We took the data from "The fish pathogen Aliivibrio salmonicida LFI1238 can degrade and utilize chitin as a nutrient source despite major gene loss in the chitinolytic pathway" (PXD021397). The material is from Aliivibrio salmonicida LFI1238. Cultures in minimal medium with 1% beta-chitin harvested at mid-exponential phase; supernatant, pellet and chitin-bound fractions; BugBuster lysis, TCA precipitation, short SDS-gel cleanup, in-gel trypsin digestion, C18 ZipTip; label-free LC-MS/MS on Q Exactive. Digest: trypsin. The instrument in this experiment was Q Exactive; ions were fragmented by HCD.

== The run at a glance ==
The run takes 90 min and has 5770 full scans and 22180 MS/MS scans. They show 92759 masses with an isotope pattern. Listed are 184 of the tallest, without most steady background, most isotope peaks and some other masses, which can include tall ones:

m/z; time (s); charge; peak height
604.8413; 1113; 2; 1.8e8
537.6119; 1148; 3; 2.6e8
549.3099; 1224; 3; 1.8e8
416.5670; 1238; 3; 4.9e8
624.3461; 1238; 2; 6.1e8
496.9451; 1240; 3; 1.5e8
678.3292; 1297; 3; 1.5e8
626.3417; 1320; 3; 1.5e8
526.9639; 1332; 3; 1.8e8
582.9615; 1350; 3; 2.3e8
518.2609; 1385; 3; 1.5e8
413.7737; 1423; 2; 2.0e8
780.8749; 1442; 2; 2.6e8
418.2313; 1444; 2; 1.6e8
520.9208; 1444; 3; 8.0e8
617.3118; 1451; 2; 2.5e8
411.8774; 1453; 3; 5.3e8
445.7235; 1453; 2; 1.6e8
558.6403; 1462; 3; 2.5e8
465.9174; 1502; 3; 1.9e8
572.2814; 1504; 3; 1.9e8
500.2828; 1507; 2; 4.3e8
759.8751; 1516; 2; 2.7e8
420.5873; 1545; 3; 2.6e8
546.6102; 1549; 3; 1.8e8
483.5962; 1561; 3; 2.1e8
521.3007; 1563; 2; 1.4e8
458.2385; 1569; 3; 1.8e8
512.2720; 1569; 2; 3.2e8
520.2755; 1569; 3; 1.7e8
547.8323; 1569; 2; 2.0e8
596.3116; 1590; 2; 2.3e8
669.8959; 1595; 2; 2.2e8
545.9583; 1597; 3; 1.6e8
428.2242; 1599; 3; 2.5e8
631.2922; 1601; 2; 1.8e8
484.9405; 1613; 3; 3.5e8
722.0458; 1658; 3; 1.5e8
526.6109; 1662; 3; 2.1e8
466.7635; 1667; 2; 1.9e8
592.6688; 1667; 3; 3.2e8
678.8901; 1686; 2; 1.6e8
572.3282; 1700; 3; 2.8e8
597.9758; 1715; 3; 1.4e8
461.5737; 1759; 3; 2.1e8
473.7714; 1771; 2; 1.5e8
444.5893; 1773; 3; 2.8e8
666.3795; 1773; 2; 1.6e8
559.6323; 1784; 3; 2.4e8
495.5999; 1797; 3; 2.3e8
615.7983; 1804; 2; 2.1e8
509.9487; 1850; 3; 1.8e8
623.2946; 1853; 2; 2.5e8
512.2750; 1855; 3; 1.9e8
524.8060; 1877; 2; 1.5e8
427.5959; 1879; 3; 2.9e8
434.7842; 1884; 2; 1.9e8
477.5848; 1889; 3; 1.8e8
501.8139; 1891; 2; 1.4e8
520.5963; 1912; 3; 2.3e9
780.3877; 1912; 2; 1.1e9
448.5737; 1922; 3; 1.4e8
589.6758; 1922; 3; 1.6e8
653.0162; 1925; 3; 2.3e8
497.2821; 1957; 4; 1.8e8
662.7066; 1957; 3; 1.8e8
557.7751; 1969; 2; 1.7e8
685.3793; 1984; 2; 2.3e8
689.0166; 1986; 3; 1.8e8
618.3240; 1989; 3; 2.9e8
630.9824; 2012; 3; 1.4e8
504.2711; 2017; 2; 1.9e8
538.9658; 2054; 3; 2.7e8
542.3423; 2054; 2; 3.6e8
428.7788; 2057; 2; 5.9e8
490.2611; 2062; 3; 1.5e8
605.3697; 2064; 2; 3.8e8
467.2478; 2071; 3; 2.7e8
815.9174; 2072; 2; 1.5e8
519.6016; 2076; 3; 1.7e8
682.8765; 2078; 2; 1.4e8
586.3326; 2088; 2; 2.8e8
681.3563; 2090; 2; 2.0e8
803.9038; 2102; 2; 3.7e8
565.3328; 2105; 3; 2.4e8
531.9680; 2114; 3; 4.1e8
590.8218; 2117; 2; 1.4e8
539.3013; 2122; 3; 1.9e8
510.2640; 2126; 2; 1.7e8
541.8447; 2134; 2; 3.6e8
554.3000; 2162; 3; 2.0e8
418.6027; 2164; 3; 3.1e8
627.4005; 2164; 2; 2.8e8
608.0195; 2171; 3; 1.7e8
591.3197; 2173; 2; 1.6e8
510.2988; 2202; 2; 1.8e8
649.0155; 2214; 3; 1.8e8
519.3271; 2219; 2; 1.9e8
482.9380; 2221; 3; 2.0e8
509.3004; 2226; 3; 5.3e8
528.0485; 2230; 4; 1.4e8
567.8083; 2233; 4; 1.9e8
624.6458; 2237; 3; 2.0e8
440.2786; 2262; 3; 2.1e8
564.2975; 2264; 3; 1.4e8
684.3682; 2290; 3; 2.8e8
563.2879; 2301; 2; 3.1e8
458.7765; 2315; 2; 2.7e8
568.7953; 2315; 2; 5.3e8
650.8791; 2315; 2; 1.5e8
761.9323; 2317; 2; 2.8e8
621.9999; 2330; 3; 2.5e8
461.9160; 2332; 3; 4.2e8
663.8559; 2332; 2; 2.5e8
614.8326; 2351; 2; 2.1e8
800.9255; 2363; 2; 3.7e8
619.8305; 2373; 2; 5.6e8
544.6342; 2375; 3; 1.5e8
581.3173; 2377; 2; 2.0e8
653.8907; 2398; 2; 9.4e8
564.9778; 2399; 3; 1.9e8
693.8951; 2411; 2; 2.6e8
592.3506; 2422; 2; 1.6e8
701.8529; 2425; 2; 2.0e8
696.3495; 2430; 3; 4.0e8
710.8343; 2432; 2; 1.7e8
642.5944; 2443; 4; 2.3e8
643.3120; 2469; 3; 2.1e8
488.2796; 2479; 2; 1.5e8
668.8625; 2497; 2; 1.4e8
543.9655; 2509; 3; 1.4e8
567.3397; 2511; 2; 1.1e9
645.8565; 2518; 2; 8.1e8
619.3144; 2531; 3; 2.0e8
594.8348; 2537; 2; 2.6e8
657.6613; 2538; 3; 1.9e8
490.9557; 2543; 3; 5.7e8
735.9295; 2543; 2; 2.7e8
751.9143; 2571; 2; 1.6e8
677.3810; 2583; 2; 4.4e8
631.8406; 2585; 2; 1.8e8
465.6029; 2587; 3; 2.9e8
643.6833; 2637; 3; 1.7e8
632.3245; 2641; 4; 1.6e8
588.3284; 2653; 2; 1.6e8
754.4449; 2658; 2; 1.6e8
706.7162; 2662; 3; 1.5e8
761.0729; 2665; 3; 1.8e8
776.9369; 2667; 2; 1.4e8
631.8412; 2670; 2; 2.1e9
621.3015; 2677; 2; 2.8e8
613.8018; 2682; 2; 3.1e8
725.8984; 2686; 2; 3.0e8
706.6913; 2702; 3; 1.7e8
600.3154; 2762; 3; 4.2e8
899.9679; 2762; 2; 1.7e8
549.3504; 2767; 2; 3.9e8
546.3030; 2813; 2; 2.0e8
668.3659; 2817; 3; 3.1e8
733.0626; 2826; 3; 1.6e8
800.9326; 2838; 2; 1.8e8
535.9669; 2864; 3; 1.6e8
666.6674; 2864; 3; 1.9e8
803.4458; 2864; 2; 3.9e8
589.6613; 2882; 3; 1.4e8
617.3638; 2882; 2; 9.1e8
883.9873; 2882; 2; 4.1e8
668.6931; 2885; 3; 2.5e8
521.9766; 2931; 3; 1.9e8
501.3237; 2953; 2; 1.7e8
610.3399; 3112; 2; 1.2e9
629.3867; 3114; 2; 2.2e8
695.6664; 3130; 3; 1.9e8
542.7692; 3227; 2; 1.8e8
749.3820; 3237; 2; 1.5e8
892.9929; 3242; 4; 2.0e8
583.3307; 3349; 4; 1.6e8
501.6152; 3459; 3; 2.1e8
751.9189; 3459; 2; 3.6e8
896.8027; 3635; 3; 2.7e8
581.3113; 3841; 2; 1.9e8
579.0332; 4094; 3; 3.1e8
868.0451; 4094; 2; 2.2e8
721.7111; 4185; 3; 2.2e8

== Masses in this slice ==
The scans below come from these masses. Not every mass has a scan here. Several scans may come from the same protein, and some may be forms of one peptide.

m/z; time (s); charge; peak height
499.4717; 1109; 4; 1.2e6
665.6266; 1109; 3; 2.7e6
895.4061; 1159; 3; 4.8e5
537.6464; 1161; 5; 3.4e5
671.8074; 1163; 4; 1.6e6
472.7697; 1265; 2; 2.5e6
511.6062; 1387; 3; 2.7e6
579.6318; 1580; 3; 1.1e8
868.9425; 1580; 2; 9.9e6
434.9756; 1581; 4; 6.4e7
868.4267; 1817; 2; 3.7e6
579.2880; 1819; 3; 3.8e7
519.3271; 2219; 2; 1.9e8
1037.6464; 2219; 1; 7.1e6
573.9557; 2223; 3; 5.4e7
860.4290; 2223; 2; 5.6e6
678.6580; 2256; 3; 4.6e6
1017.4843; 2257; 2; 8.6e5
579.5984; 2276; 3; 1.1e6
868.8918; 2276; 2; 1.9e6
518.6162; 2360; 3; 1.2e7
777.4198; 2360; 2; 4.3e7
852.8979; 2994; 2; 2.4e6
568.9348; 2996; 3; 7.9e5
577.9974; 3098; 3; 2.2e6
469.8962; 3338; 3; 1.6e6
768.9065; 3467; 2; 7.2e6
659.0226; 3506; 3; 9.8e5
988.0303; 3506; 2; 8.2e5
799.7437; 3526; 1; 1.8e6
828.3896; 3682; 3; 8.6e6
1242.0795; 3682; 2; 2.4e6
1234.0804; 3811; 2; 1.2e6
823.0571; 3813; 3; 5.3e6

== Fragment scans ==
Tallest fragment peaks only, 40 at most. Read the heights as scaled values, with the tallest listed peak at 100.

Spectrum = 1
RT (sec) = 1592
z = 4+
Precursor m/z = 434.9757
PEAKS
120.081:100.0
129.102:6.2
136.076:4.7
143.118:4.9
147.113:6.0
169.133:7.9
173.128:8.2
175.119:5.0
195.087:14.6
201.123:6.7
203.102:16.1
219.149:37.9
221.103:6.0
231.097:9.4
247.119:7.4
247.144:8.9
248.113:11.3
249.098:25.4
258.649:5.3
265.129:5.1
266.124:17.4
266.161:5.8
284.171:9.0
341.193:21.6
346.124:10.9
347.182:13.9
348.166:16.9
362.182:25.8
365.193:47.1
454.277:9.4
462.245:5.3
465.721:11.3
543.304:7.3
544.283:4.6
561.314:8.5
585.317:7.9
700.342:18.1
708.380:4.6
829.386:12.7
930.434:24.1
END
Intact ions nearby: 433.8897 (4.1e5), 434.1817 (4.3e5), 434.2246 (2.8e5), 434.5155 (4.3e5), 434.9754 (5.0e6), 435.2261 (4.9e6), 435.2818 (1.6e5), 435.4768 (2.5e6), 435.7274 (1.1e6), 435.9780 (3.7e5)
Sequences that fit:
1) QHVPVFVTEDMIGHK 99%
Source protein: Small ribosomal subunit protein uS19 (rpsS, B6EPS9)
Annotation: 120.081 Imm-F; 129.102 y1-H2O; 147.113 y1; 173.128 internal VT-CO; 195.087 internal GH; 201.123 internal VT; 203.102 internal TE-CO; 219.149 internal VF-CO; 231.097 internal TE; 247.144 internal VF; 248.113 b2-H2O; 249.098 b2-NH3; 266.124 b2; 266.161 y2-H2O; 284.171 y2; 341.193 y3; 346.124 internal TED; 347.182 b3-H2O; 348.166 b3-NH3; 365.193 b3; 454.277 y4; 462.245 b4; 465.721 y8(2+); 543.304 b5-H2O; 544.283 b5-NH3; 561.314 b5; 585.317 y5; 700.342 y6; 708.380 b6; 829.386 y7; 930.434 y8

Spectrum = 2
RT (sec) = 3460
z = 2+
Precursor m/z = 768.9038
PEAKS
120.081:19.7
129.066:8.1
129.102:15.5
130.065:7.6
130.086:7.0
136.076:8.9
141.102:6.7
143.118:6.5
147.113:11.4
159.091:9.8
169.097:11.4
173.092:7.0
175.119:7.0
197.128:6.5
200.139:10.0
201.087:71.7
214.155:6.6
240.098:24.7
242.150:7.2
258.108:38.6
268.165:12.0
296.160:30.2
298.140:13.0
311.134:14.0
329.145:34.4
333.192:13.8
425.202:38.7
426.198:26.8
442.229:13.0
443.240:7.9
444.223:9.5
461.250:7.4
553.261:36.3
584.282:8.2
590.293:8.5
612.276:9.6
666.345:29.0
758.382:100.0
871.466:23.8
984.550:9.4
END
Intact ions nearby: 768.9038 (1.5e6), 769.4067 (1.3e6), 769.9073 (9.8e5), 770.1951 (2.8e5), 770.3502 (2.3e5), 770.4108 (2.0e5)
Sequences that fit:
1) (pyro)-QLAEQLLPAEQWK 99%
Source protein: Xanthine-guanine phosphoribosyltransferase (gpt, B6EIE9)
Annotation: 129.102 y1-H2O; 130.086 y1-NH3; 141.102 internal PA-CO; 147.113 y1; 159.091 Imm-W; 169.097 internal PA; 173.092 internal AE-CO; 197.128 a2; 201.087 internal AE; 214.155 internal QL-CO; 240.098 internal EQ-H2O; 242.150 internal QL; 258.108 internal EQ; 268.165 a3; 296.160 b3; 298.140 internal PAE; 311.134 internal AEQ-H2O; 329.145 internal AEQ; 333.192 y2; 425.202 b4; 426.198 internal PAEQ; 442.229 internal LAEQ; 443.240 y3-H2O; 444.223 y3-NH3; 461.250 y3; 553.261 b5; 590.293 y4; 612.276 internal PAEQW; 666.345 b6; 758.382 y6; 871.466 y7; 984.550 y8

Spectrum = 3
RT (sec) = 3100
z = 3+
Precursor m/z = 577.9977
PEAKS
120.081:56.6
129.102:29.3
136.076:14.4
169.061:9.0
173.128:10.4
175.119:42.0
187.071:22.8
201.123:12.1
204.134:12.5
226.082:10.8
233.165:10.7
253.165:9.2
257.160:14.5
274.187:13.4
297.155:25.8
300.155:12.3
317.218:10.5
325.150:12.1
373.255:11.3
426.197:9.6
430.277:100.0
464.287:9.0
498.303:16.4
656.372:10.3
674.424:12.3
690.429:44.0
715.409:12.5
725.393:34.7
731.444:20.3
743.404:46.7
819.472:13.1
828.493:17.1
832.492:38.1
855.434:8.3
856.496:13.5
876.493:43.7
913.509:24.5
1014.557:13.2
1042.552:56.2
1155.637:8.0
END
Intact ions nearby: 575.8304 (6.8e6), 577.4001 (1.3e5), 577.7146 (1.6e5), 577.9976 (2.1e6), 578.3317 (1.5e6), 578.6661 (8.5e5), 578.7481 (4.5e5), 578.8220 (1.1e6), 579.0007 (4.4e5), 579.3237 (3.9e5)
Sequences that fit:
1) LRLDTGSLGELFGVVR 99%
Source protein: Biopolymer transport protein TolR (tolR3, B6ESG9)
Annotation: 120.081 Imm-F; 169.061 internal GE-H2O; 173.128 internal SL-CO; 175.119 y1; 187.071 internal GE; 201.123 internal SL; 253.165 b2-NH3; 257.160 y2-NH3; 274.187 y2; 300.155 internal LGE; 373.255 y3; 430.277 y4; 498.303 b4; 656.372 b6; 690.429 y6; 715.409 a7; 725.393 b7-H2O; 743.404 b7; 819.472 y7; 828.493 a8; 856.496 b8; 876.493 y8; 913.509 b9; 1014.557 a10; 1042.552 b10; 1155.637 b11

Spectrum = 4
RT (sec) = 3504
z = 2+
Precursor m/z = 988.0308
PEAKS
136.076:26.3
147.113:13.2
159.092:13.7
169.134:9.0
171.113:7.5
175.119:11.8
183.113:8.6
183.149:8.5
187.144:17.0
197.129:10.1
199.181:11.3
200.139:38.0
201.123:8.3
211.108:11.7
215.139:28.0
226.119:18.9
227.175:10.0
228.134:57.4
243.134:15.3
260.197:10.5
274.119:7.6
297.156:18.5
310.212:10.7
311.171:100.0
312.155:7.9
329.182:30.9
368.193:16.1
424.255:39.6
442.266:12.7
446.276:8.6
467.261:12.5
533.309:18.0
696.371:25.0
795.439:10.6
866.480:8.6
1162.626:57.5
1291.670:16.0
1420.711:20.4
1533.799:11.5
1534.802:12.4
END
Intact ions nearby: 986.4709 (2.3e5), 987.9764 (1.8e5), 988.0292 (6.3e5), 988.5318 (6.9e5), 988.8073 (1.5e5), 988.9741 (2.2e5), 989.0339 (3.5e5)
Sequences that fit:
1) NLTLLEEPQAAVYSWIK 99%
Source protein: Heat-shock chaperone protein (VSAL_I1826, B6ENL8)
Annotation: 136.076 Imm-Y; 147.113 y1; 159.092 Imm-W; 171.113 internal AV; 187.144 internal LT-CO; 197.129 internal LT-H2O; 199.181 internal LL-CO; 200.139 a2; 211.108 b2-NH3; 215.139 internal LT; 226.119 internal PQ; 227.175 internal LL; 228.134 b2; 243.134 internal LE; 260.197 y2; 274.119 internal SW; 297.156 internal PQA; 311.171 b3-H2O; 312.155 b3-NH3; 329.182 b3; 368.193 internal PQAA; 424.255 b4-H2O; 442.266 b4; 446.276 y3; 467.261 internal PQAAV; 533.309 y4; 696.371 y5; 795.439 y6; 866.480 y7; 1162.626 y10; 1291.670 y11; 1420.711 y12; 1533.799 y13; 1534.802 y13 13C

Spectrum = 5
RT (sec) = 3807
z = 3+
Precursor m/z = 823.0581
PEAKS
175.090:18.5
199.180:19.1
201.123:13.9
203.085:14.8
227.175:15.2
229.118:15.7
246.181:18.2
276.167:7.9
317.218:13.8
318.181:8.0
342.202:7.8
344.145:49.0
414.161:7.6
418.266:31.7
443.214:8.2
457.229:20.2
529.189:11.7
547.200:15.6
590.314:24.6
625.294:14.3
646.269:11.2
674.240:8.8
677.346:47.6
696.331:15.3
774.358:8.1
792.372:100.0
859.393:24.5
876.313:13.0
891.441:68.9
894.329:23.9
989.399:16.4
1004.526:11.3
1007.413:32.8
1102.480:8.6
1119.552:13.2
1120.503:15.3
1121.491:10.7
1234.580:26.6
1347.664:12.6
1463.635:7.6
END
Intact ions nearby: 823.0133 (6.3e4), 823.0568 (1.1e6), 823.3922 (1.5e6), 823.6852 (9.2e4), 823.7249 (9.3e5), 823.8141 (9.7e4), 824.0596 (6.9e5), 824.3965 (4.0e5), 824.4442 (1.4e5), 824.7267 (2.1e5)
Sequences that fit:
1) AMEGDGEGFIIIDDLVDSGDTAVK 99%
Source protein: Xanthine-guanine phosphoribosyltransferase (gpt, B6EIE9)
Annotation: 175.090 a2; 199.180 internal II-CO; 201.123 y4-NH3(2+); 203.085 b2; 227.175 internal II; 229.118 internal ID; 246.181 y2; 317.218 y3; 318.181 internal GFI; 342.202 internal IID; 344.145 internal IDD; 418.266 y4; 443.214 internal DDLV; 457.229 internal IIDD; 590.314 y6; 677.346 y7; 774.358 y8-H2O; 792.372 y8; 876.313 b9-H2O; 891.441 y9; 894.329 b9; 989.399 b10-H2O; 1004.526 y10; 1007.413 b10; 1102.480 b11-H2O; 1119.552 y11; 1120.503 b11; 1234.580 y12; 1347.664 y13; 1463.635 b14

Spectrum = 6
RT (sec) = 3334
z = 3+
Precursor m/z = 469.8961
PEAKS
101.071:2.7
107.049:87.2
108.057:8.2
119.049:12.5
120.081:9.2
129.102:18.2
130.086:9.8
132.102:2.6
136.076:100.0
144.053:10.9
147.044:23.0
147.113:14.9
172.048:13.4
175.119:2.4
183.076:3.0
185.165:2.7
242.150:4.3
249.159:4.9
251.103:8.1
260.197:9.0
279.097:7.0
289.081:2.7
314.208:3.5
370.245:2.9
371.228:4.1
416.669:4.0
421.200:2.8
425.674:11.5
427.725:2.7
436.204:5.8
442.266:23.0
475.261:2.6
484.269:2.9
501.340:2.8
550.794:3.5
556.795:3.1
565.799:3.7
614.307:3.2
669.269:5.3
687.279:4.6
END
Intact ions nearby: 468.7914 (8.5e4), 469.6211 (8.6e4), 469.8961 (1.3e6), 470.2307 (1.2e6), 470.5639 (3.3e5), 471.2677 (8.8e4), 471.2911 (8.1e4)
Sequences that fit: unassigned

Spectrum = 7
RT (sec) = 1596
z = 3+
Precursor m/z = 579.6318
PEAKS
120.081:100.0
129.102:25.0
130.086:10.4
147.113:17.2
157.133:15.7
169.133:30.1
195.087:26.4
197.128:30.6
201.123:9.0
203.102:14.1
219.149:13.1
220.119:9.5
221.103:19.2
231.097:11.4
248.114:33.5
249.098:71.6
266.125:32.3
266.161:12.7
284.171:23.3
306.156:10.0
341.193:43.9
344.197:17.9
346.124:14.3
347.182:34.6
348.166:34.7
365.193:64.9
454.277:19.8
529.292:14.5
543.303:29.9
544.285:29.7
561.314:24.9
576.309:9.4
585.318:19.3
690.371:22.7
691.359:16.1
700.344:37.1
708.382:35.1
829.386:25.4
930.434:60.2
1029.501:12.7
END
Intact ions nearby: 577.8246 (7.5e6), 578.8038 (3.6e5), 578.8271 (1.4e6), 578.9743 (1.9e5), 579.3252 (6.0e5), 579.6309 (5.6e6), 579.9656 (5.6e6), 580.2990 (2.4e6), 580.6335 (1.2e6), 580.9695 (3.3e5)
The same neutral mass as scan 1, at another charge and at about the same time. Shared peaks include scan 1's y1, y2, y3, y4, y5, y6, y7 and y8.
Sequences that fit:
1) QHVPVFVTEDMIGHK 99%
Source protein: Small ribosomal subunit protein uS19 (rpsS, B6EPS9)
Annotation: 120.081 Imm-F; 129.102 y1-H2O; 130.086 y1-NH3; 147.113 y1; 169.133 internal VP-CO; 195.087 internal GH; 197.128 internal VP; 201.123 internal VT; 203.102 internal TE-CO; 231.097 internal TE; 248.114 b2-H2O; 249.098 b2-NH3; 266.125 b2; 266.161 y2-H2O; 284.171 y2; 341.193 y3; 344.197 internal PVF; 346.124 internal TED; 347.182 b3-H2O; 348.166 b3-NH3; 365.193 b3; 454.277 y4; 543.303 b5-H2O; 544.285 b5-NH3; 561.314 b5; 585.318 y5; 690.371 b6-H2O; 691.359 b6-NH3; 700.344 y6; 708.382 b6; 829.386 y7; 930.434 y8; 1029.501 y9

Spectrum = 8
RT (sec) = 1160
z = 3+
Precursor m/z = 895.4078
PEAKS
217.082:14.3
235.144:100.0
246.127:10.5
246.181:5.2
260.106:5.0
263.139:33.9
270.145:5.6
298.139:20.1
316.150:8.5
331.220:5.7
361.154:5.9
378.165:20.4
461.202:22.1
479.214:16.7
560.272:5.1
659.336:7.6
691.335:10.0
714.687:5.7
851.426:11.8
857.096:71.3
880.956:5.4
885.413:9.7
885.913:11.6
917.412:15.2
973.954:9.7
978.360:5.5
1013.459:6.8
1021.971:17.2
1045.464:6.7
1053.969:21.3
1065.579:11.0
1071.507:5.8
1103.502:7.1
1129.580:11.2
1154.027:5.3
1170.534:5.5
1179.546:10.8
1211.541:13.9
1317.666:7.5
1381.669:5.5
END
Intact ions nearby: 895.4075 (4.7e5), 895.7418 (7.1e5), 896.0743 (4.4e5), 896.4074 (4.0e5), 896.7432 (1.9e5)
Sequences that fit:
1) YVDTVC(cam)ISSYDHDHQRDM(ox)TVVK 90%
Source protein: Xanthine-guanine phosphoribosyltransferase (gpt, B6EIE9)
Annotation: 217.082 internal DT; 235.144 a2; 246.181 y2; 260.106 internal VC(cam); 263.139 b2; 298.139 internal VDT-H2O; 316.150 internal VDT; 361.154 internal TVC(cam); 378.165 b3; 461.202 b4-H2O; 479.214 b4; 560.272 b5-H2O; 659.336 y11-CH4SO(2+); 691.335 y11(2+); 885.413 y15-CH4SO(2+); 885.913 y15-CH4SO(2+) 13C; 917.412 y15(2+); 973.954 y16(2+); 1021.971 y17-CH4SO(2+); 1045.464 y17-NH3(2+); 1053.969 y17(2+); 1065.579 y9-CH4SO; 1071.507 y18-CH4SO(2+); 1103.502 y18(2+); 1129.580 y9; 1154.027 y19(2+); 1179.546 y20-CH4SO(2+); 1211.541 y20(2+); 1317.666 y11-CH4SO; 1381.669 y11

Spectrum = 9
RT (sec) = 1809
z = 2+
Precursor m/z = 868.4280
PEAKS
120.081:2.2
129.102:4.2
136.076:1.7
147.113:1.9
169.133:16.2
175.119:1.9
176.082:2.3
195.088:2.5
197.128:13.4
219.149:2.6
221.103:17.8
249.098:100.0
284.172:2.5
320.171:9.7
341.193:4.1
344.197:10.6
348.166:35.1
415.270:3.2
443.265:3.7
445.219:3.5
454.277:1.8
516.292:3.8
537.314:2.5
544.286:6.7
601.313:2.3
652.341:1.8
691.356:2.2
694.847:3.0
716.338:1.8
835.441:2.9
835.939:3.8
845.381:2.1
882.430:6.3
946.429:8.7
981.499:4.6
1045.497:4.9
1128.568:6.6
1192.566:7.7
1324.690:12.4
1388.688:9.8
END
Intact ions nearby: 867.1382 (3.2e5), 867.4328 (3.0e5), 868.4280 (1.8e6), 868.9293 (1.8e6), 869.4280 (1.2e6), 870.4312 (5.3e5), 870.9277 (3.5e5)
Compared with scan 7, this peptide measures about 1.03 Da lighter. The peaks in common include that scan's y1, y2, y3 and y4.
Sequences that fit:
1) (pyro)-QHVPVFVTEDM(ox)IGHK 99%
Source protein: Small ribosomal subunit protein uS19 (rpsS, B6EPS9)
Annotation: 120.081 Imm-F; 129.102 y1-H2O; 147.113 y1; 169.133 internal VP-CO; 195.088 internal GH; 197.128 internal VP; 221.103 a2; 249.098 b2; 284.172 y2; 320.171 a3; 341.193 y3; 344.197 internal PVF; 348.166 b3; 443.265 internal VPVF; 445.219 b4; 454.277 y4; 516.292 a5; 537.314 y5-CH4SO; 544.286 b5; 601.313 y5; 652.341 y6-CH4SO; 691.356 b6; 694.847 y12(2+); 716.338 y6; 845.381 y7; 882.430 y8-CH4SO; 946.429 y8; 981.499 y9-CH4SO; 1045.497 y9; 1128.568 y10-CH4SO; 1192.566 y10; 1324.690 y12-CH4SO; 1388.688 y12

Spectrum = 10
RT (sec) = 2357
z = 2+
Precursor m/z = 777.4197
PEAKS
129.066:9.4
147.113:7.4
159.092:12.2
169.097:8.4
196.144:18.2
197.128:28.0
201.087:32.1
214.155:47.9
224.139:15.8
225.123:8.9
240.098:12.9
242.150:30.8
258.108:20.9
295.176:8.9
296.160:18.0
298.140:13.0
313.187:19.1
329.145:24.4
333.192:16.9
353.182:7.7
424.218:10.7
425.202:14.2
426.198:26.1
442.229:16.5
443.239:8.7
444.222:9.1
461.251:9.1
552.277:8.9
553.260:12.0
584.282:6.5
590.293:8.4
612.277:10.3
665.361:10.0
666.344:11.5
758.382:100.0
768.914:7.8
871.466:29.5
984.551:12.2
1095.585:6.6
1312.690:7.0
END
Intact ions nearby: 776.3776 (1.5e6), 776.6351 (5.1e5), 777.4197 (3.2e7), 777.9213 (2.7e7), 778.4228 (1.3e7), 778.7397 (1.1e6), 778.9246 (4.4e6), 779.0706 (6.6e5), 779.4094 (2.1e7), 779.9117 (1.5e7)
Relative to scan 2, the neutral mass is about 17.03 Da heavier. Recurring here: that scan's y1, y2, y3, y4, y6, y7 and y8. Shifted by that mass: that scan's b3 to 313.187, b4 to 442.229.
Sequences that fit:
1) QLAEQLLPAEQWK 99%
Source protein: Xanthine-guanine phosphoribosyltransferase (gpt, B6EIE9)
Annotation: 147.113 y1; 159.092 Imm-W; 169.097 internal PA; 201.087 internal AE; 214.155 a2; 224.139 b2-H2O; 225.123 b2-NH3; 240.098 internal EQ-H2O; 242.150 b2; 258.108 internal EQ; 295.176 b3-H2O; 296.160 b3-NH3; 298.140 internal PAE; 313.187 b3; 329.145 internal AEQ; 333.192 y2; 424.218 b4-H2O; 425.202 b4-NH3; 426.198 internal PAEQ; 442.229 b4; 443.239 y3-H2O; 444.222 y3-NH3; 461.251 y3; 552.277 b5-H2O; 553.260 b5-NH3; 590.293 y4; 612.277 internal PAEQW; 665.361 b6-H2O; 666.344 b6-NH3; 758.382 y6; 871.466 y7; 984.551 y8; 1095.585 y9-NH3; 1312.690 y11

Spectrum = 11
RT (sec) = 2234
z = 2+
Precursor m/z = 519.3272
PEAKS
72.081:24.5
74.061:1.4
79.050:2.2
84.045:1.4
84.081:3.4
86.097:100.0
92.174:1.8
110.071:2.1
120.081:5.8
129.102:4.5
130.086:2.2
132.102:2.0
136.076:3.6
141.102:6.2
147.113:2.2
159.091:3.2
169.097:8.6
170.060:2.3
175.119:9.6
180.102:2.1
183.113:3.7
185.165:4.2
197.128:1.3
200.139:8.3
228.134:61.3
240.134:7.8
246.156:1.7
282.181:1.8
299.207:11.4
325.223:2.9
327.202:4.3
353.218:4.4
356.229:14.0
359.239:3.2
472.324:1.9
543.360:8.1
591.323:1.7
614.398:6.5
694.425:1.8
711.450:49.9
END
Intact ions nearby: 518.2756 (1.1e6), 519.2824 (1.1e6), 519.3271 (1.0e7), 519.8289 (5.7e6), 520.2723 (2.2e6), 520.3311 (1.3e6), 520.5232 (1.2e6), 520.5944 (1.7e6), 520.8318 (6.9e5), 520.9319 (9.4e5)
Sequences that fit:
1) GGLVPAAILAR 99%
Source protein: Xanthine-guanine phosphoribosyltransferase (gpt, B6EIE9)
Annotation: 72.081 Imm-V; 86.097 Imm-L/I; 141.102 internal PA-CO; 169.097 internal PA; 175.119 y1; 197.128 internal VP; 200.139 a3; 228.134 b3; 240.134 internal PAA; 246.156 y2; 299.207 a4; 327.202 b4; 353.218 internal PAAI; 356.229 y7(2+); 359.239 y3; 472.324 y4; 543.360 y5; 614.398 y6; 694.425 y7-NH3; 711.450 y7

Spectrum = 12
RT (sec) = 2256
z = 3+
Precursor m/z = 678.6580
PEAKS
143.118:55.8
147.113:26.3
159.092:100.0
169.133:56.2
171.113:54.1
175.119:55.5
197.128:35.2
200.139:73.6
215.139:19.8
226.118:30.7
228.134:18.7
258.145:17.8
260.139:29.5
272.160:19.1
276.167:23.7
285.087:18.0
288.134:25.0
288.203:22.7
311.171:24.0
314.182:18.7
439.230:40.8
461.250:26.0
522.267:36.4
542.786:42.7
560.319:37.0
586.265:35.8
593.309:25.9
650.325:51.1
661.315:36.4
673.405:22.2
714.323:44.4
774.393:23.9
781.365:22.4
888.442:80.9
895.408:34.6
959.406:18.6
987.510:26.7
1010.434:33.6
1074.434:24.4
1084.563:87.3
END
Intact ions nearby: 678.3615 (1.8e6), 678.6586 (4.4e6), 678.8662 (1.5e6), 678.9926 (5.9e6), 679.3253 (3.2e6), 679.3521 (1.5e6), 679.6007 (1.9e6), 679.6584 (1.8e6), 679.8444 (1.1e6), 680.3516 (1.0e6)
Sequences that fit:
1) ANKFVITWDNMQM(ox)YTR 99%
Source protein: Xanthine-guanine phosphoribosyltransferase (gpt, B6EIE9)
Annotation: 159.092 Imm-W; 175.119 y1; 276.167 y2; 314.182 b3; 439.230 y3; 461.250 b4; 522.267 y4-CH4SO; 560.319 b5; 586.265 y4; 650.325 y5-CH4SO; 673.405 b6; 714.323 y5; 781.365 y6-CH4SO; 895.408 y7-CH4SO; 959.406 y7; 1010.434 y8-CH4SO; 1074.434 y8
Probable second peptide in the scan: GITPVNIEDELR (2+, m/z 678.36): 171.113 b2; 272.160 b3; 288.203 y2; 661.315 y5; 888.442 y7; 987.510 y8; 1084.563 y9

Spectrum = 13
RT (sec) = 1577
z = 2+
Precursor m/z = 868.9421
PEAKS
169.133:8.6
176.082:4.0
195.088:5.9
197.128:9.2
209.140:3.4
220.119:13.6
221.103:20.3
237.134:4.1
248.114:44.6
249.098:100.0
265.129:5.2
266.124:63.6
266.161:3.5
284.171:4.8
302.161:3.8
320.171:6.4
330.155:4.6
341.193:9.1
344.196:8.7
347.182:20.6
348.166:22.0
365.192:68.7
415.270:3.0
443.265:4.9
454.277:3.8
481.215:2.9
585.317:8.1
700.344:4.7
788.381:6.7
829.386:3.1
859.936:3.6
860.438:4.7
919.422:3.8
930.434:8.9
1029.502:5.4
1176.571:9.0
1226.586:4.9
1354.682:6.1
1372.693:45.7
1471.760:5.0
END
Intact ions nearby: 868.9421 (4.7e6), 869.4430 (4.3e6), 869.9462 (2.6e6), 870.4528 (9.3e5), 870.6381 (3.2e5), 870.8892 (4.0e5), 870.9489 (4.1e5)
The same neutral mass as scan 7, in a different charge state and at about the same time. Recurring here: scan 7's y2, y3, y4, y5, y6, y7, y8 and y9.
Sequences that fit:
1) QHVPVFVTEDMIGHK 99%
Source protein: Small ribosomal subunit protein uS19 (rpsS, B6EPS9)
Annotation: 169.133 internal VP-CO; 195.088 internal GH; 197.128 internal VP; 209.140 internal HV-CO; 237.134 internal HV; 248.114 b2-H2O; 249.098 b2-NH3; 266.124 b2; 266.161 y2-H2O; 284.171 y2; 341.193 y3; 344.196 internal PVF; 347.182 b3-H2O; 348.166 b3-NH3; 365.192 b3; 443.265 internal VPVF; 454.277 y4; 585.317 y5; 700.344 y6; 829.386 y7; 859.936 prec-H2O(2+); 860.438 prec-H2O(2+) 13C; 930.434 y8; 1029.502 y9; 1176.571 y10; 1354.682 y12-H2O; 1372.693 y12; 1471.760 y13

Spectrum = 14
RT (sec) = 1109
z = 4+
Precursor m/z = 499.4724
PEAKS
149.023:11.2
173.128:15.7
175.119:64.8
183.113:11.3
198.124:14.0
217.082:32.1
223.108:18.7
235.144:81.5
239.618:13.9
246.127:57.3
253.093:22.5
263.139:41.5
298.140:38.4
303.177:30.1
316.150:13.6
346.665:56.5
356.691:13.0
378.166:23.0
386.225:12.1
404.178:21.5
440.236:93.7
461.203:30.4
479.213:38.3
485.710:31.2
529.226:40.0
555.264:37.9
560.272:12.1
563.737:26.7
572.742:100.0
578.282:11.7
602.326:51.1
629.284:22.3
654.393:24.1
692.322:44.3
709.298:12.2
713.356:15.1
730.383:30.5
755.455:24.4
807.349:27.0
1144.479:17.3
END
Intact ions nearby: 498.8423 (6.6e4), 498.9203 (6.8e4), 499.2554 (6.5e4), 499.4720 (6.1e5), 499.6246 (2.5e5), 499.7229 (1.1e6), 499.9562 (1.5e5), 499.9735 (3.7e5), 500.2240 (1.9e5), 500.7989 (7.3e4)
Compared with scan 8, this peptide measures about 689.34 Da lighter. Recurring here: scan 8's b2, b3 and b4. Shifted by that mass, divided by the ion's charge: scan 8's y9 to 440.236 (y3 here), y11 to 692.322 (y5 here), y11(2+) to 346.665 (y5(2+) here), y15(2+) to 572.742 (y9(2+) here), y16(2+) to 629.284 (y10(2+) here).
Sequences that fit:
1) YVDTVC(cam)ISSYDHDHQR 99%
Source protein: Xanthine-guanine phosphoribosyltransferase (gpt, B6EIE9)
Annotation: 175.119 y1; 217.082 internal DT; 235.144 a2; 253.093 internal DH; 263.139 b2; 298.140 internal VDT-H2O; 303.177 y2; 316.150 internal VDT; 346.665 y5(2+); 378.166 b3; 404.178 y6(2+); 440.236 y3; 461.203 b4-H2O; 479.213 b4; 485.710 y7(2+); 529.226 y8(2+); 555.264 y4; 560.272 b5-H2O; 563.737 y9-H2O(2+); 572.742 y9(2+); 578.282 b5; 629.284 y10(2+); 692.322 y5; 709.298 y11(2+); 807.349 y6; 1144.479 y9

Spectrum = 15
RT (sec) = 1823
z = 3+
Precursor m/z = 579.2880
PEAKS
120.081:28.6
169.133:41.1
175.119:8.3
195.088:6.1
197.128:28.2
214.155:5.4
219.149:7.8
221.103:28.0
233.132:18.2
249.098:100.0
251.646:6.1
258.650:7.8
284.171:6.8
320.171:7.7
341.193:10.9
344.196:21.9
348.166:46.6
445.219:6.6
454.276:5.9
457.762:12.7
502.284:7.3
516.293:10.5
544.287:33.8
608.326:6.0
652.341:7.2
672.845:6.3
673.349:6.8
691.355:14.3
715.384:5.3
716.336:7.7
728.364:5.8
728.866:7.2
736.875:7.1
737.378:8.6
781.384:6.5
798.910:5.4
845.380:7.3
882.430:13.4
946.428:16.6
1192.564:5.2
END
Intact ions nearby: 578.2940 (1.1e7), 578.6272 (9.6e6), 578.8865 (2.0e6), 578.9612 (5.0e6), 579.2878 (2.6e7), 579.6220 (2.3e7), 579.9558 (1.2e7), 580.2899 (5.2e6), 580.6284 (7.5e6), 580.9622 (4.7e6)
Same neutral mass as scan 9, at another charge and at about the same time. Shared peaks include scan 9's b6, y2, y3, y4, y6, y7, y8 and y10.
Sequences that fit:
1) (pyro)-QHVPVFVTEDM(ox)IGHK 99%
Source protein: Small ribosomal subunit protein uS19 (rpsS, B6EPS9)
Annotation: 120.081 Imm-F; 169.133 internal VP-CO; 195.088 internal GH; 197.128 internal VP; 221.103 a2; 249.098 b2; 284.171 y2; 320.171 a3; 341.193 y3; 344.196 internal PVF; 348.166 b3; 445.219 b4; 454.276 y4; 516.293 a5; 544.287 b5; 652.341 y6-CH4SO; 673.349 b6-H2O; 691.355 b6; 716.336 y6; 781.384 y7-CH4SO; 845.380 y7; 882.430 y8-CH4SO; 946.428 y8; 1192.564 y10

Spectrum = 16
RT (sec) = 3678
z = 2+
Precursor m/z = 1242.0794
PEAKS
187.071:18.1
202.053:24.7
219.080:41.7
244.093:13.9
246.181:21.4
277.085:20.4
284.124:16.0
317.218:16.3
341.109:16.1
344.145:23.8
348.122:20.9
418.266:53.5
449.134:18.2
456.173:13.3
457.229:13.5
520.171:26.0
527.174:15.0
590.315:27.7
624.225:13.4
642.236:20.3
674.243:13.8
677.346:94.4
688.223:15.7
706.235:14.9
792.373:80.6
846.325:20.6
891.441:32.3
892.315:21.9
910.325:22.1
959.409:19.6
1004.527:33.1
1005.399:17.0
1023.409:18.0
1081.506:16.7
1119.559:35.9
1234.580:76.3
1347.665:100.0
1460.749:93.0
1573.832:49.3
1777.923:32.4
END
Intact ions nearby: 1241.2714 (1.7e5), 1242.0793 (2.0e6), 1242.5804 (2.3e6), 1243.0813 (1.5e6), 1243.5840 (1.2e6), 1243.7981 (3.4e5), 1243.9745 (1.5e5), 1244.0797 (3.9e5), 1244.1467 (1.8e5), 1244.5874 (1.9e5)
Relative to scan 5, this peptide measures about 15.99 Da heavier. The peaks in common include that scan's y6, y7, y8, y9, y10, y11, y12 and y13. Moved by the same mass: scan 5's b2 to 219.080, b9 to 910.325, b10 to 1023.409.
Sequences that fit:
1) AM(ox)EGDGEGFIIIDDLVDSGDTAVK 99%
Source protein: Xanthine-guanine phosphoribosyltransferase (gpt, B6EIE9)
Annotation: 187.071 internal EG; 219.080 b2; 244.093 internal GEG; 246.181 y2; 277.085 internal M(ox)E; 284.124 b3-CH4SO; 317.218 y3; 344.145 internal IDD; 348.122 b3; 418.266 y4; 449.134 internal M(ox)EGD; 456.173 b5-CH4SO; 457.229 internal IIDD; 520.171 b5; 590.315 y6; 642.236 b7-CH4SO; 677.346 y7; 688.223 b7-H2O; 706.235 b7; 792.373 y8; 846.325 b9-CH4SO; 891.441 y9; 892.315 b9-H2O; 910.325 b9; 959.409 b10-CH4SO; 1004.527 y10; 1005.399 b10-H2O; 1023.409 b10; 1119.559 y11; 1234.580 y12; 1347.665 y13; 1460.749 y14; 1573.832 y15; 1777.923 y17

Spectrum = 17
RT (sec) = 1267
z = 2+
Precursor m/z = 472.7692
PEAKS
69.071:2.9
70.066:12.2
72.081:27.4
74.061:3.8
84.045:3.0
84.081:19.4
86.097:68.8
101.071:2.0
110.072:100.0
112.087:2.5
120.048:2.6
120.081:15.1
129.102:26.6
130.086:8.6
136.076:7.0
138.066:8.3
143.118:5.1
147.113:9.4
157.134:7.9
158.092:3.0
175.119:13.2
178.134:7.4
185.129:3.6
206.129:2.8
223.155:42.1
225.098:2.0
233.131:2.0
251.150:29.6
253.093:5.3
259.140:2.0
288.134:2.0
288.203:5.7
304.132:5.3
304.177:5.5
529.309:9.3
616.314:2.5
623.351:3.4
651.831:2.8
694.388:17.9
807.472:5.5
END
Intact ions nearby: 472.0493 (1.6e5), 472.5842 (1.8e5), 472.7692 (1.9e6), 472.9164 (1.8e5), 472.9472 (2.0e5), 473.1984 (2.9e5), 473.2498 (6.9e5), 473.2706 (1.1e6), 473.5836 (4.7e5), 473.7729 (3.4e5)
Sequences that fit:
1) HLASFLTR 99%
Source protein: Heat-shock chaperone protein (VSAL_I1826, B6ENL8)
Annotation: 74.061 Imm-T; 86.097 Imm-L/I; 110.072 Imm-H; 112.087 Imm-R-NH3; 120.081 Imm-F; 157.134 internal LA-CO; 158.092 y1-NH3; 175.119 y1; 185.129 internal LA; 223.155 a2; 251.150 b2; 259.140 y2-NH3; 304.177 b3-H2O; 623.351 y5; 694.388 y6; 807.472 y7

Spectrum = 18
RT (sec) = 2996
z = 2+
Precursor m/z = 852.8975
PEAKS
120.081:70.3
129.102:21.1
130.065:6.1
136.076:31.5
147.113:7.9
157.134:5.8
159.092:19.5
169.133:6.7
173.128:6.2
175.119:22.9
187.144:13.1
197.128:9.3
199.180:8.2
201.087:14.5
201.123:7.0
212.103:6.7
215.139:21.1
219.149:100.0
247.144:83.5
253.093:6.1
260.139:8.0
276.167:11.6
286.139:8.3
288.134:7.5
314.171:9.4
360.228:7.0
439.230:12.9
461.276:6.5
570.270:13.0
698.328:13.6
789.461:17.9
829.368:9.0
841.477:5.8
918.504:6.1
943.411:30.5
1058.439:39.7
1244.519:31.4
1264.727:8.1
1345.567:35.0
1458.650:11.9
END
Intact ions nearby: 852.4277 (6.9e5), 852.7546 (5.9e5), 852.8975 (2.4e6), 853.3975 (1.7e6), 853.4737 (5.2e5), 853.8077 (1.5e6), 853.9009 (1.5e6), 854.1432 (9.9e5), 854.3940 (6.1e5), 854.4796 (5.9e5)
Against scan 12, this peptide measures about 329.17 Da lighter. Recurring here: that scan's y1, y2 and y3.
Sequences that fit:
1) FVITWDNMQMYTR 99%
Source protein: Xanthine-guanine phosphoribosyltransferase (gpt, B6EIE9)
Annotation: 120.081 Imm-F; 136.076 Imm-Y; 159.092 Imm-W; 175.119 y1; 187.144 internal IT-CO; 197.128 internal IT-H2O; 215.139 internal IT; 219.149 a2; 247.144 b2; 260.139 internal TW-CO; 276.167 y2; 288.134 internal TW; 360.228 b3; 439.230 y3; 461.276 b4; 570.270 y4; 698.328 y5; 829.368 y6; 943.411 y7; 1058.439 y8; 1244.519 y9; 1345.567 y10; 1458.650 y11

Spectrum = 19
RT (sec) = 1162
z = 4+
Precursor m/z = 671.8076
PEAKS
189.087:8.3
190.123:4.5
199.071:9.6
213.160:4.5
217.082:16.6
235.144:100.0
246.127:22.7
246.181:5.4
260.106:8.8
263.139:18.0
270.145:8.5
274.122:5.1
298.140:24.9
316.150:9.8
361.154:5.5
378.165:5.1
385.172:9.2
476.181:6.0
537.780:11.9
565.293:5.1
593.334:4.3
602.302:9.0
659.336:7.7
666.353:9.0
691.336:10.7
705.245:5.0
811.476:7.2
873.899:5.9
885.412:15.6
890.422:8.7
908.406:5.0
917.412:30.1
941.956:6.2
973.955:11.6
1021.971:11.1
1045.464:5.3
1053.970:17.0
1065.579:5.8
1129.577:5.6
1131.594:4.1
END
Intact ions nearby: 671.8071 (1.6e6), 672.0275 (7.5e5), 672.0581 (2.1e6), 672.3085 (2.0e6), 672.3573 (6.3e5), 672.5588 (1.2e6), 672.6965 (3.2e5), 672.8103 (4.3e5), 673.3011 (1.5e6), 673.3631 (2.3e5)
Same neutral mass as scan 8, in a different charge state and at about the same time. Recurring here: scan 8's b2, b3, y2, y9, y11(2+), y15(2+), y16(2+) and y17(2+).
Sequences that fit:
1) YVDTVC(cam)ISSYDHDHQRDM(ox)TVVK 90%
Source protein: Xanthine-guanine phosphoribosyltransferase (gpt, B6EIE9)
Annotation: 189.087 internal DT-CO; 199.071 internal DT-H2O; 217.082 internal DT; 235.144 a2; 246.127 internal C(cam)I-CO; 246.181 y2; 260.106 internal VC(cam); 263.139 b2; 274.122 internal C(cam)I; 298.140 internal VDT-H2O; 316.150 internal VDT; 361.154 internal TVC(cam); 378.165 b3; 476.181 internal DTVC(cam); 565.293 y9(2+); 593.334 y5; 659.336 y11-CH4SO(2+); 691.336 y11(2+); 873.899 y14(2+); 885.412 y15-CH4SO(2+); 908.406 y15-H2O(2+); 917.412 y15(2+); 941.956 y16-CH4SO(2+); 973.955 y16(2+); 1021.971 y17-CH4SO(2+); 1045.464 y17-NH3(2+); 1053.970 y17(2+); 1065.579 y9-CH4SO; 1129.577 y9

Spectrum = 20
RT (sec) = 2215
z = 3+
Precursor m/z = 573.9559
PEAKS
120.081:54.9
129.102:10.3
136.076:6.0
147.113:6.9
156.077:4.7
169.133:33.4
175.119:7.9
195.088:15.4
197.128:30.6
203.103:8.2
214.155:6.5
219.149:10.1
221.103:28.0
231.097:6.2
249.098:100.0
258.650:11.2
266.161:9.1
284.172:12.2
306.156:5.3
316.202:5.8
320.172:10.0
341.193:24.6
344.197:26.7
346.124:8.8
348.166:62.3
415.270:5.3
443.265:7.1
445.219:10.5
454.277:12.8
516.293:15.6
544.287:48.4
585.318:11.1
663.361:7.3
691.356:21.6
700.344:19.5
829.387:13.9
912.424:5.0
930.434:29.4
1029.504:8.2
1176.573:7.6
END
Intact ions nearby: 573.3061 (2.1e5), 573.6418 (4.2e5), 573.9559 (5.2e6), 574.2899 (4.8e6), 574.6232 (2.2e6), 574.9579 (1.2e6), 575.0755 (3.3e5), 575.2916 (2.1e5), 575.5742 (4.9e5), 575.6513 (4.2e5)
Relative to scan 9, this peptide measures about 16.00 Da lighter. The peaks in common include that scan's b3, b4, b5, b6, y1, y2, y3 and y4. Shifted by that mass: scan 9's y5 to 585.318, y6 to 700.344, y7 to 829.387, y8 to 930.434, y9 to 1029.504.
Sequences that fit:
1) (pyro)-QHVPVFVTEDMIGHK 99%
Source protein: Small ribosomal subunit protein uS19 (rpsS, B6EPS9)
Annotation: 120.081 Imm-F; 129.102 y1-H2O; 147.113 y1; 169.133 internal VP-CO; 195.088 internal GH; 197.128 internal VP; 203.103 internal TE-CO; 221.103 a2; 231.097 internal TE; 249.098 b2; 266.161 y2-H2O; 284.172 y2; 320.172 a3; 341.193 y3; 344.197 internal PVF; 346.124 internal TED; 348.166 b3; 443.265 internal VPVF; 445.219 b4; 454.277 y4; 516.293 a5; 544.287 b5; 585.318 y5; 663.361 a6; 691.356 b6; 700.344 y6; 829.387 y7; 912.424 y8-H2O; 930.434 y8; 1029.504 y9; 1176.573 y10

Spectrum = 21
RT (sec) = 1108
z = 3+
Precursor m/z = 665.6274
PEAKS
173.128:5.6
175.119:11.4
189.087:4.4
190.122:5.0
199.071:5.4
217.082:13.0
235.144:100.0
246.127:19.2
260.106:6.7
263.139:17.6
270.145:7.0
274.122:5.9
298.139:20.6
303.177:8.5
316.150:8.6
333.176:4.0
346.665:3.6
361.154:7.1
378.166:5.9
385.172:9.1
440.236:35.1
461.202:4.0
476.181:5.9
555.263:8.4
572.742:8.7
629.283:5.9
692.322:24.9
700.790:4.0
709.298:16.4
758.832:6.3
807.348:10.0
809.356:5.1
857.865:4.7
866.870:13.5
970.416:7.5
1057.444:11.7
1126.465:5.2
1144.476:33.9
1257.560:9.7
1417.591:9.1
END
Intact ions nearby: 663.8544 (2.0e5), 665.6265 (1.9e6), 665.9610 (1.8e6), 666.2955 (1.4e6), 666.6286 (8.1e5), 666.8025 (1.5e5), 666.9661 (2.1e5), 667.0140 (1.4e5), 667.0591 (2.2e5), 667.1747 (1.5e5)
The same neutral mass as scan 14, in a different charge state and at about the same time. The peaks in common include scan 14's y4, y5, y5(2+), y6, y9, y9(2+), y10(2+) and y11(2+).
Sequences that fit:
1) YVDTVC(cam)ISSYDHDHQR 99%
Source protein: Xanthine-guanine phosphoribosyltransferase (gpt, B6EIE9)
Annotation: 175.119 y1; 189.087 internal DT-CO; 199.071 internal DT-H2O; 217.082 internal DT; 235.144 a2; 246.127 internal C(cam)I-CO; 260.106 internal VC(cam); 263.139 b2; 274.122 internal C(cam)I; 298.139 internal VDT-H2O; 303.177 y2; 316.150 internal VDT; 346.665 y5(2+); 361.154 internal TVC(cam); 378.166 b3; 440.236 y3; 461.202 b4-H2O; 476.181 internal DTVC(cam); 555.263 y4; 572.742 y9(2+); 629.283 y10(2+); 692.322 y5; 700.790 y11-NH3(2+); 709.298 y11(2+); 758.832 y12(2+); 807.348 y6; 809.356 y13(2+); 857.865 y14-H2O(2+); 866.870 y14(2+); 970.416 y7; 1057.444 y8; 1126.465 y9-H2O; 1144.476 y9; 1257.560 y10; 1417.591 y11

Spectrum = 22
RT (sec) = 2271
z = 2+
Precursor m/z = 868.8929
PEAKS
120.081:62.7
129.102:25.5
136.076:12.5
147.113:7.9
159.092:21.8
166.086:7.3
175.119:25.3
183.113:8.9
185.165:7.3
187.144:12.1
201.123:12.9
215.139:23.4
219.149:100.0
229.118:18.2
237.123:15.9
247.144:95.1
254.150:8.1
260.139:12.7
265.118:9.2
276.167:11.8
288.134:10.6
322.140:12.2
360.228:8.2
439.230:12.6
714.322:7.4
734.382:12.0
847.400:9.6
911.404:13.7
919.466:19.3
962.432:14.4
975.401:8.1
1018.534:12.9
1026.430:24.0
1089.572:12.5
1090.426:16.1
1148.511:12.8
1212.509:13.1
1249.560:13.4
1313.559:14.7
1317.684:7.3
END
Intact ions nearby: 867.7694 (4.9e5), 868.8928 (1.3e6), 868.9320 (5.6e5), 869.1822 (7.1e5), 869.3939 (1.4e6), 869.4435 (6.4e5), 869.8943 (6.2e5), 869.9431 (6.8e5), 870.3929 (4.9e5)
Compared with scan 18, this peptide measures about 31.99 Da heavier. The peaks in common include scan 18's b2, b3, y1, y2 and y3. Moved by the same mass: that scan's y7 to 975.401, y8 to 1090.426.
Sequences that fit:
1) FVITWDNM(ox)QM(ox)YTR 99%
Source protein: Xanthine-guanine phosphoribosyltransferase (gpt, B6EIE9)
Annotation: 120.081 Imm-F; 136.076 Imm-Y; 159.092 Imm-W; 175.119 y1; 187.144 internal IT-CO; 215.139 internal IT; 219.149 a2; 237.123 internal YT-CO; 247.144 b2; 260.139 internal TW-CO; 265.118 internal YT; 276.167 y2; 288.134 internal TW; 360.228 b3; 439.230 y3; 714.322 y5; 911.404 y7-CH4SO; 975.401 y7; 1026.430 y8-CH4SO; 1090.426 y8; 1212.509 y9-CH4SO; 1313.559 y10-CH4SO

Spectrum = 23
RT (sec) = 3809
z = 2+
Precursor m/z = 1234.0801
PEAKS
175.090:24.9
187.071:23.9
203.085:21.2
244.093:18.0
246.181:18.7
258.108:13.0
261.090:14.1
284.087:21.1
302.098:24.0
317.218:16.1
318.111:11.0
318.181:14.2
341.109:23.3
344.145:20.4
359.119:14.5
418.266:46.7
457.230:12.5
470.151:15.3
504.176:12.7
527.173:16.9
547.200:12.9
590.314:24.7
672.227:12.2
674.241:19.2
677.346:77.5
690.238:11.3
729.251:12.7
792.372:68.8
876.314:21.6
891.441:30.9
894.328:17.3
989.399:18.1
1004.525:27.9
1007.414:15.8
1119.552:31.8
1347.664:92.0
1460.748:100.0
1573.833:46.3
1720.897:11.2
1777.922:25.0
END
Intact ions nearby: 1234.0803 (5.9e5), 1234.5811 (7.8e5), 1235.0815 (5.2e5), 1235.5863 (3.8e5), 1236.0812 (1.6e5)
The same neutral mass as scan 5, at another charge and at about the same time. Recurring here: that scan's y4, y6, y7, y8, y9, y10, y11 and y13.
Sequences that fit:
1) AMEGDGEGFIIIDDLVDSGDTAVK 99%
Source protein: Xanthine-guanine phosphoribosyltransferase (gpt, B6EIE9)
Annotation: 175.090 a2; 187.071 internal EG; 203.085 b2; 244.093 internal GEG; 246.181 y2; 261.090 internal ME; 284.087 internal EGD-H2O; 302.098 internal EGD; 317.218 y3; 318.111 internal MEG; 318.181 internal GFI; 344.145 internal IDD; 359.119 internal EGDG; 418.266 y4; 457.230 internal IIDD; 504.176 b5; 590.314 y6; 672.227 b7-H2O; 677.346 y7; 690.238 b7; 729.251 b8-H2O; 792.372 y8; 876.314 b9-H2O; 891.441 y9; 894.328 b9; 989.399 b10-H2O; 1004.525 y10; 1007.414 b10; 1119.552 y11; 1347.664 y13; 1460.748 y14; 1573.833 y15; 1720.897 y16; 1777.922 y17

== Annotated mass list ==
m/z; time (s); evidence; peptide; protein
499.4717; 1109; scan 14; YVDTVC(cam)ISSYDHDHQR; gpt
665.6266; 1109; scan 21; YVDTVC(cam)ISSYDHDHQR; gpt
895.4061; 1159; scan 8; YVDTVC(cam)ISSYDHDHQRDM(ox)TVVK; gpt
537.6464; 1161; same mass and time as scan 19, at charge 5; YVDTVC(cam)ISSYDHDHQRDM(ox)TVVK; gpt
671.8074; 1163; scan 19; YVDTVC(cam)ISSYDHDHQRDM(ox)TVVK; gpt
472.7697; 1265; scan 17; HLASFLTR; Heat-shock chaperone protein (B6ENL8)
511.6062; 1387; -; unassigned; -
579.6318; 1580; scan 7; QHVPVFVTEDMIGHK; rpsS
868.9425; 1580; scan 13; QHVPVFVTEDMIGHK; rpsS
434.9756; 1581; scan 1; QHVPVFVTEDMIGHK; rpsS
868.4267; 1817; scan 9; (pyro)-QHVPVFVTEDM(ox)IGHK; rpsS
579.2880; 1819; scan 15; (pyro)-QHVPVFVTEDM(ox)IGHK; rpsS
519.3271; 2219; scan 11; GGLVPAAILAR; gpt
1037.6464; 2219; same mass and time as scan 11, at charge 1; GGLVPAAILAR; gpt
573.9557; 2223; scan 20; (pyro)-QHVPVFVTEDMIGHK; rpsS
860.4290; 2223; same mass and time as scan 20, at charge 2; (pyro)-QHVPVFVTEDMIGHK; rpsS
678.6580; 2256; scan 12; ANKFVITWDNMQM(ox)YTR; gpt
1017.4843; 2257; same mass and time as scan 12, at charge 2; ANKFVITWDNMQM(ox)YTR; gpt
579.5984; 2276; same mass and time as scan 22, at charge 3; FVITWDNM(ox)QM(ox)YTR; gpt
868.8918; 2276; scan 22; FVITWDNM(ox)QM(ox)YTR; gpt
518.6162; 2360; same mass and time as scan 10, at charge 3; QLAEQLLPAEQWK; gpt
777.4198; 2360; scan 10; QLAEQLLPAEQWK; gpt
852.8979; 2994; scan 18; FVITWDNMQMYTR; gpt
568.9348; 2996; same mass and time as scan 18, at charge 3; FVITWDNMQMYTR; gpt
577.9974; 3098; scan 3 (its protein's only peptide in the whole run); LRLDTGSLGELFGVVR; tolR3 (rests on one peptide)
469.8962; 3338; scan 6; unassigned; -
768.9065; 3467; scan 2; (pyro)-QLAEQLLPAEQWK; gpt
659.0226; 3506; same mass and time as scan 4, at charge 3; NLTLLEEPQAAVYSWIK; Heat-shock chaperone protein (B6ENL8)
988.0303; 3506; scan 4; NLTLLEEPQAAVYSWIK; Heat-shock chaperone protein (B6ENL8)
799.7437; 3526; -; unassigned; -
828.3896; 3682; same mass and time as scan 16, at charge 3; AM(ox)EGDGEGFIIIDDLVDSGDTAVK; gpt
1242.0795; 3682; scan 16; AM(ox)EGDGEGFIIIDDLVDSGDTAVK; gpt
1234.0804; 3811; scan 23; AMEGDGEGFIIIDDLVDSGDTAVK; gpt
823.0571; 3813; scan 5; AMEGDGEGFIIIDDLVDSGDTAVK; gpt

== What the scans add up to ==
- Scans 2, 5, 8, 10, 11, 12, 14, 16, 18, 19, 21, 22 and 23: 7 peptides of Xanthine-guanine phosphoribosyltransferase (gpt, B6EIE9). These scans cover residues 2-30, 38-48 and 54-99 of its 152 residues.
- Scans 4 and 17: 2 peptides of Heat-shock chaperone protein (VSAL_I1826, B6ENL8). These scans cover residues 184-200 and 372-379 of its 606 residues.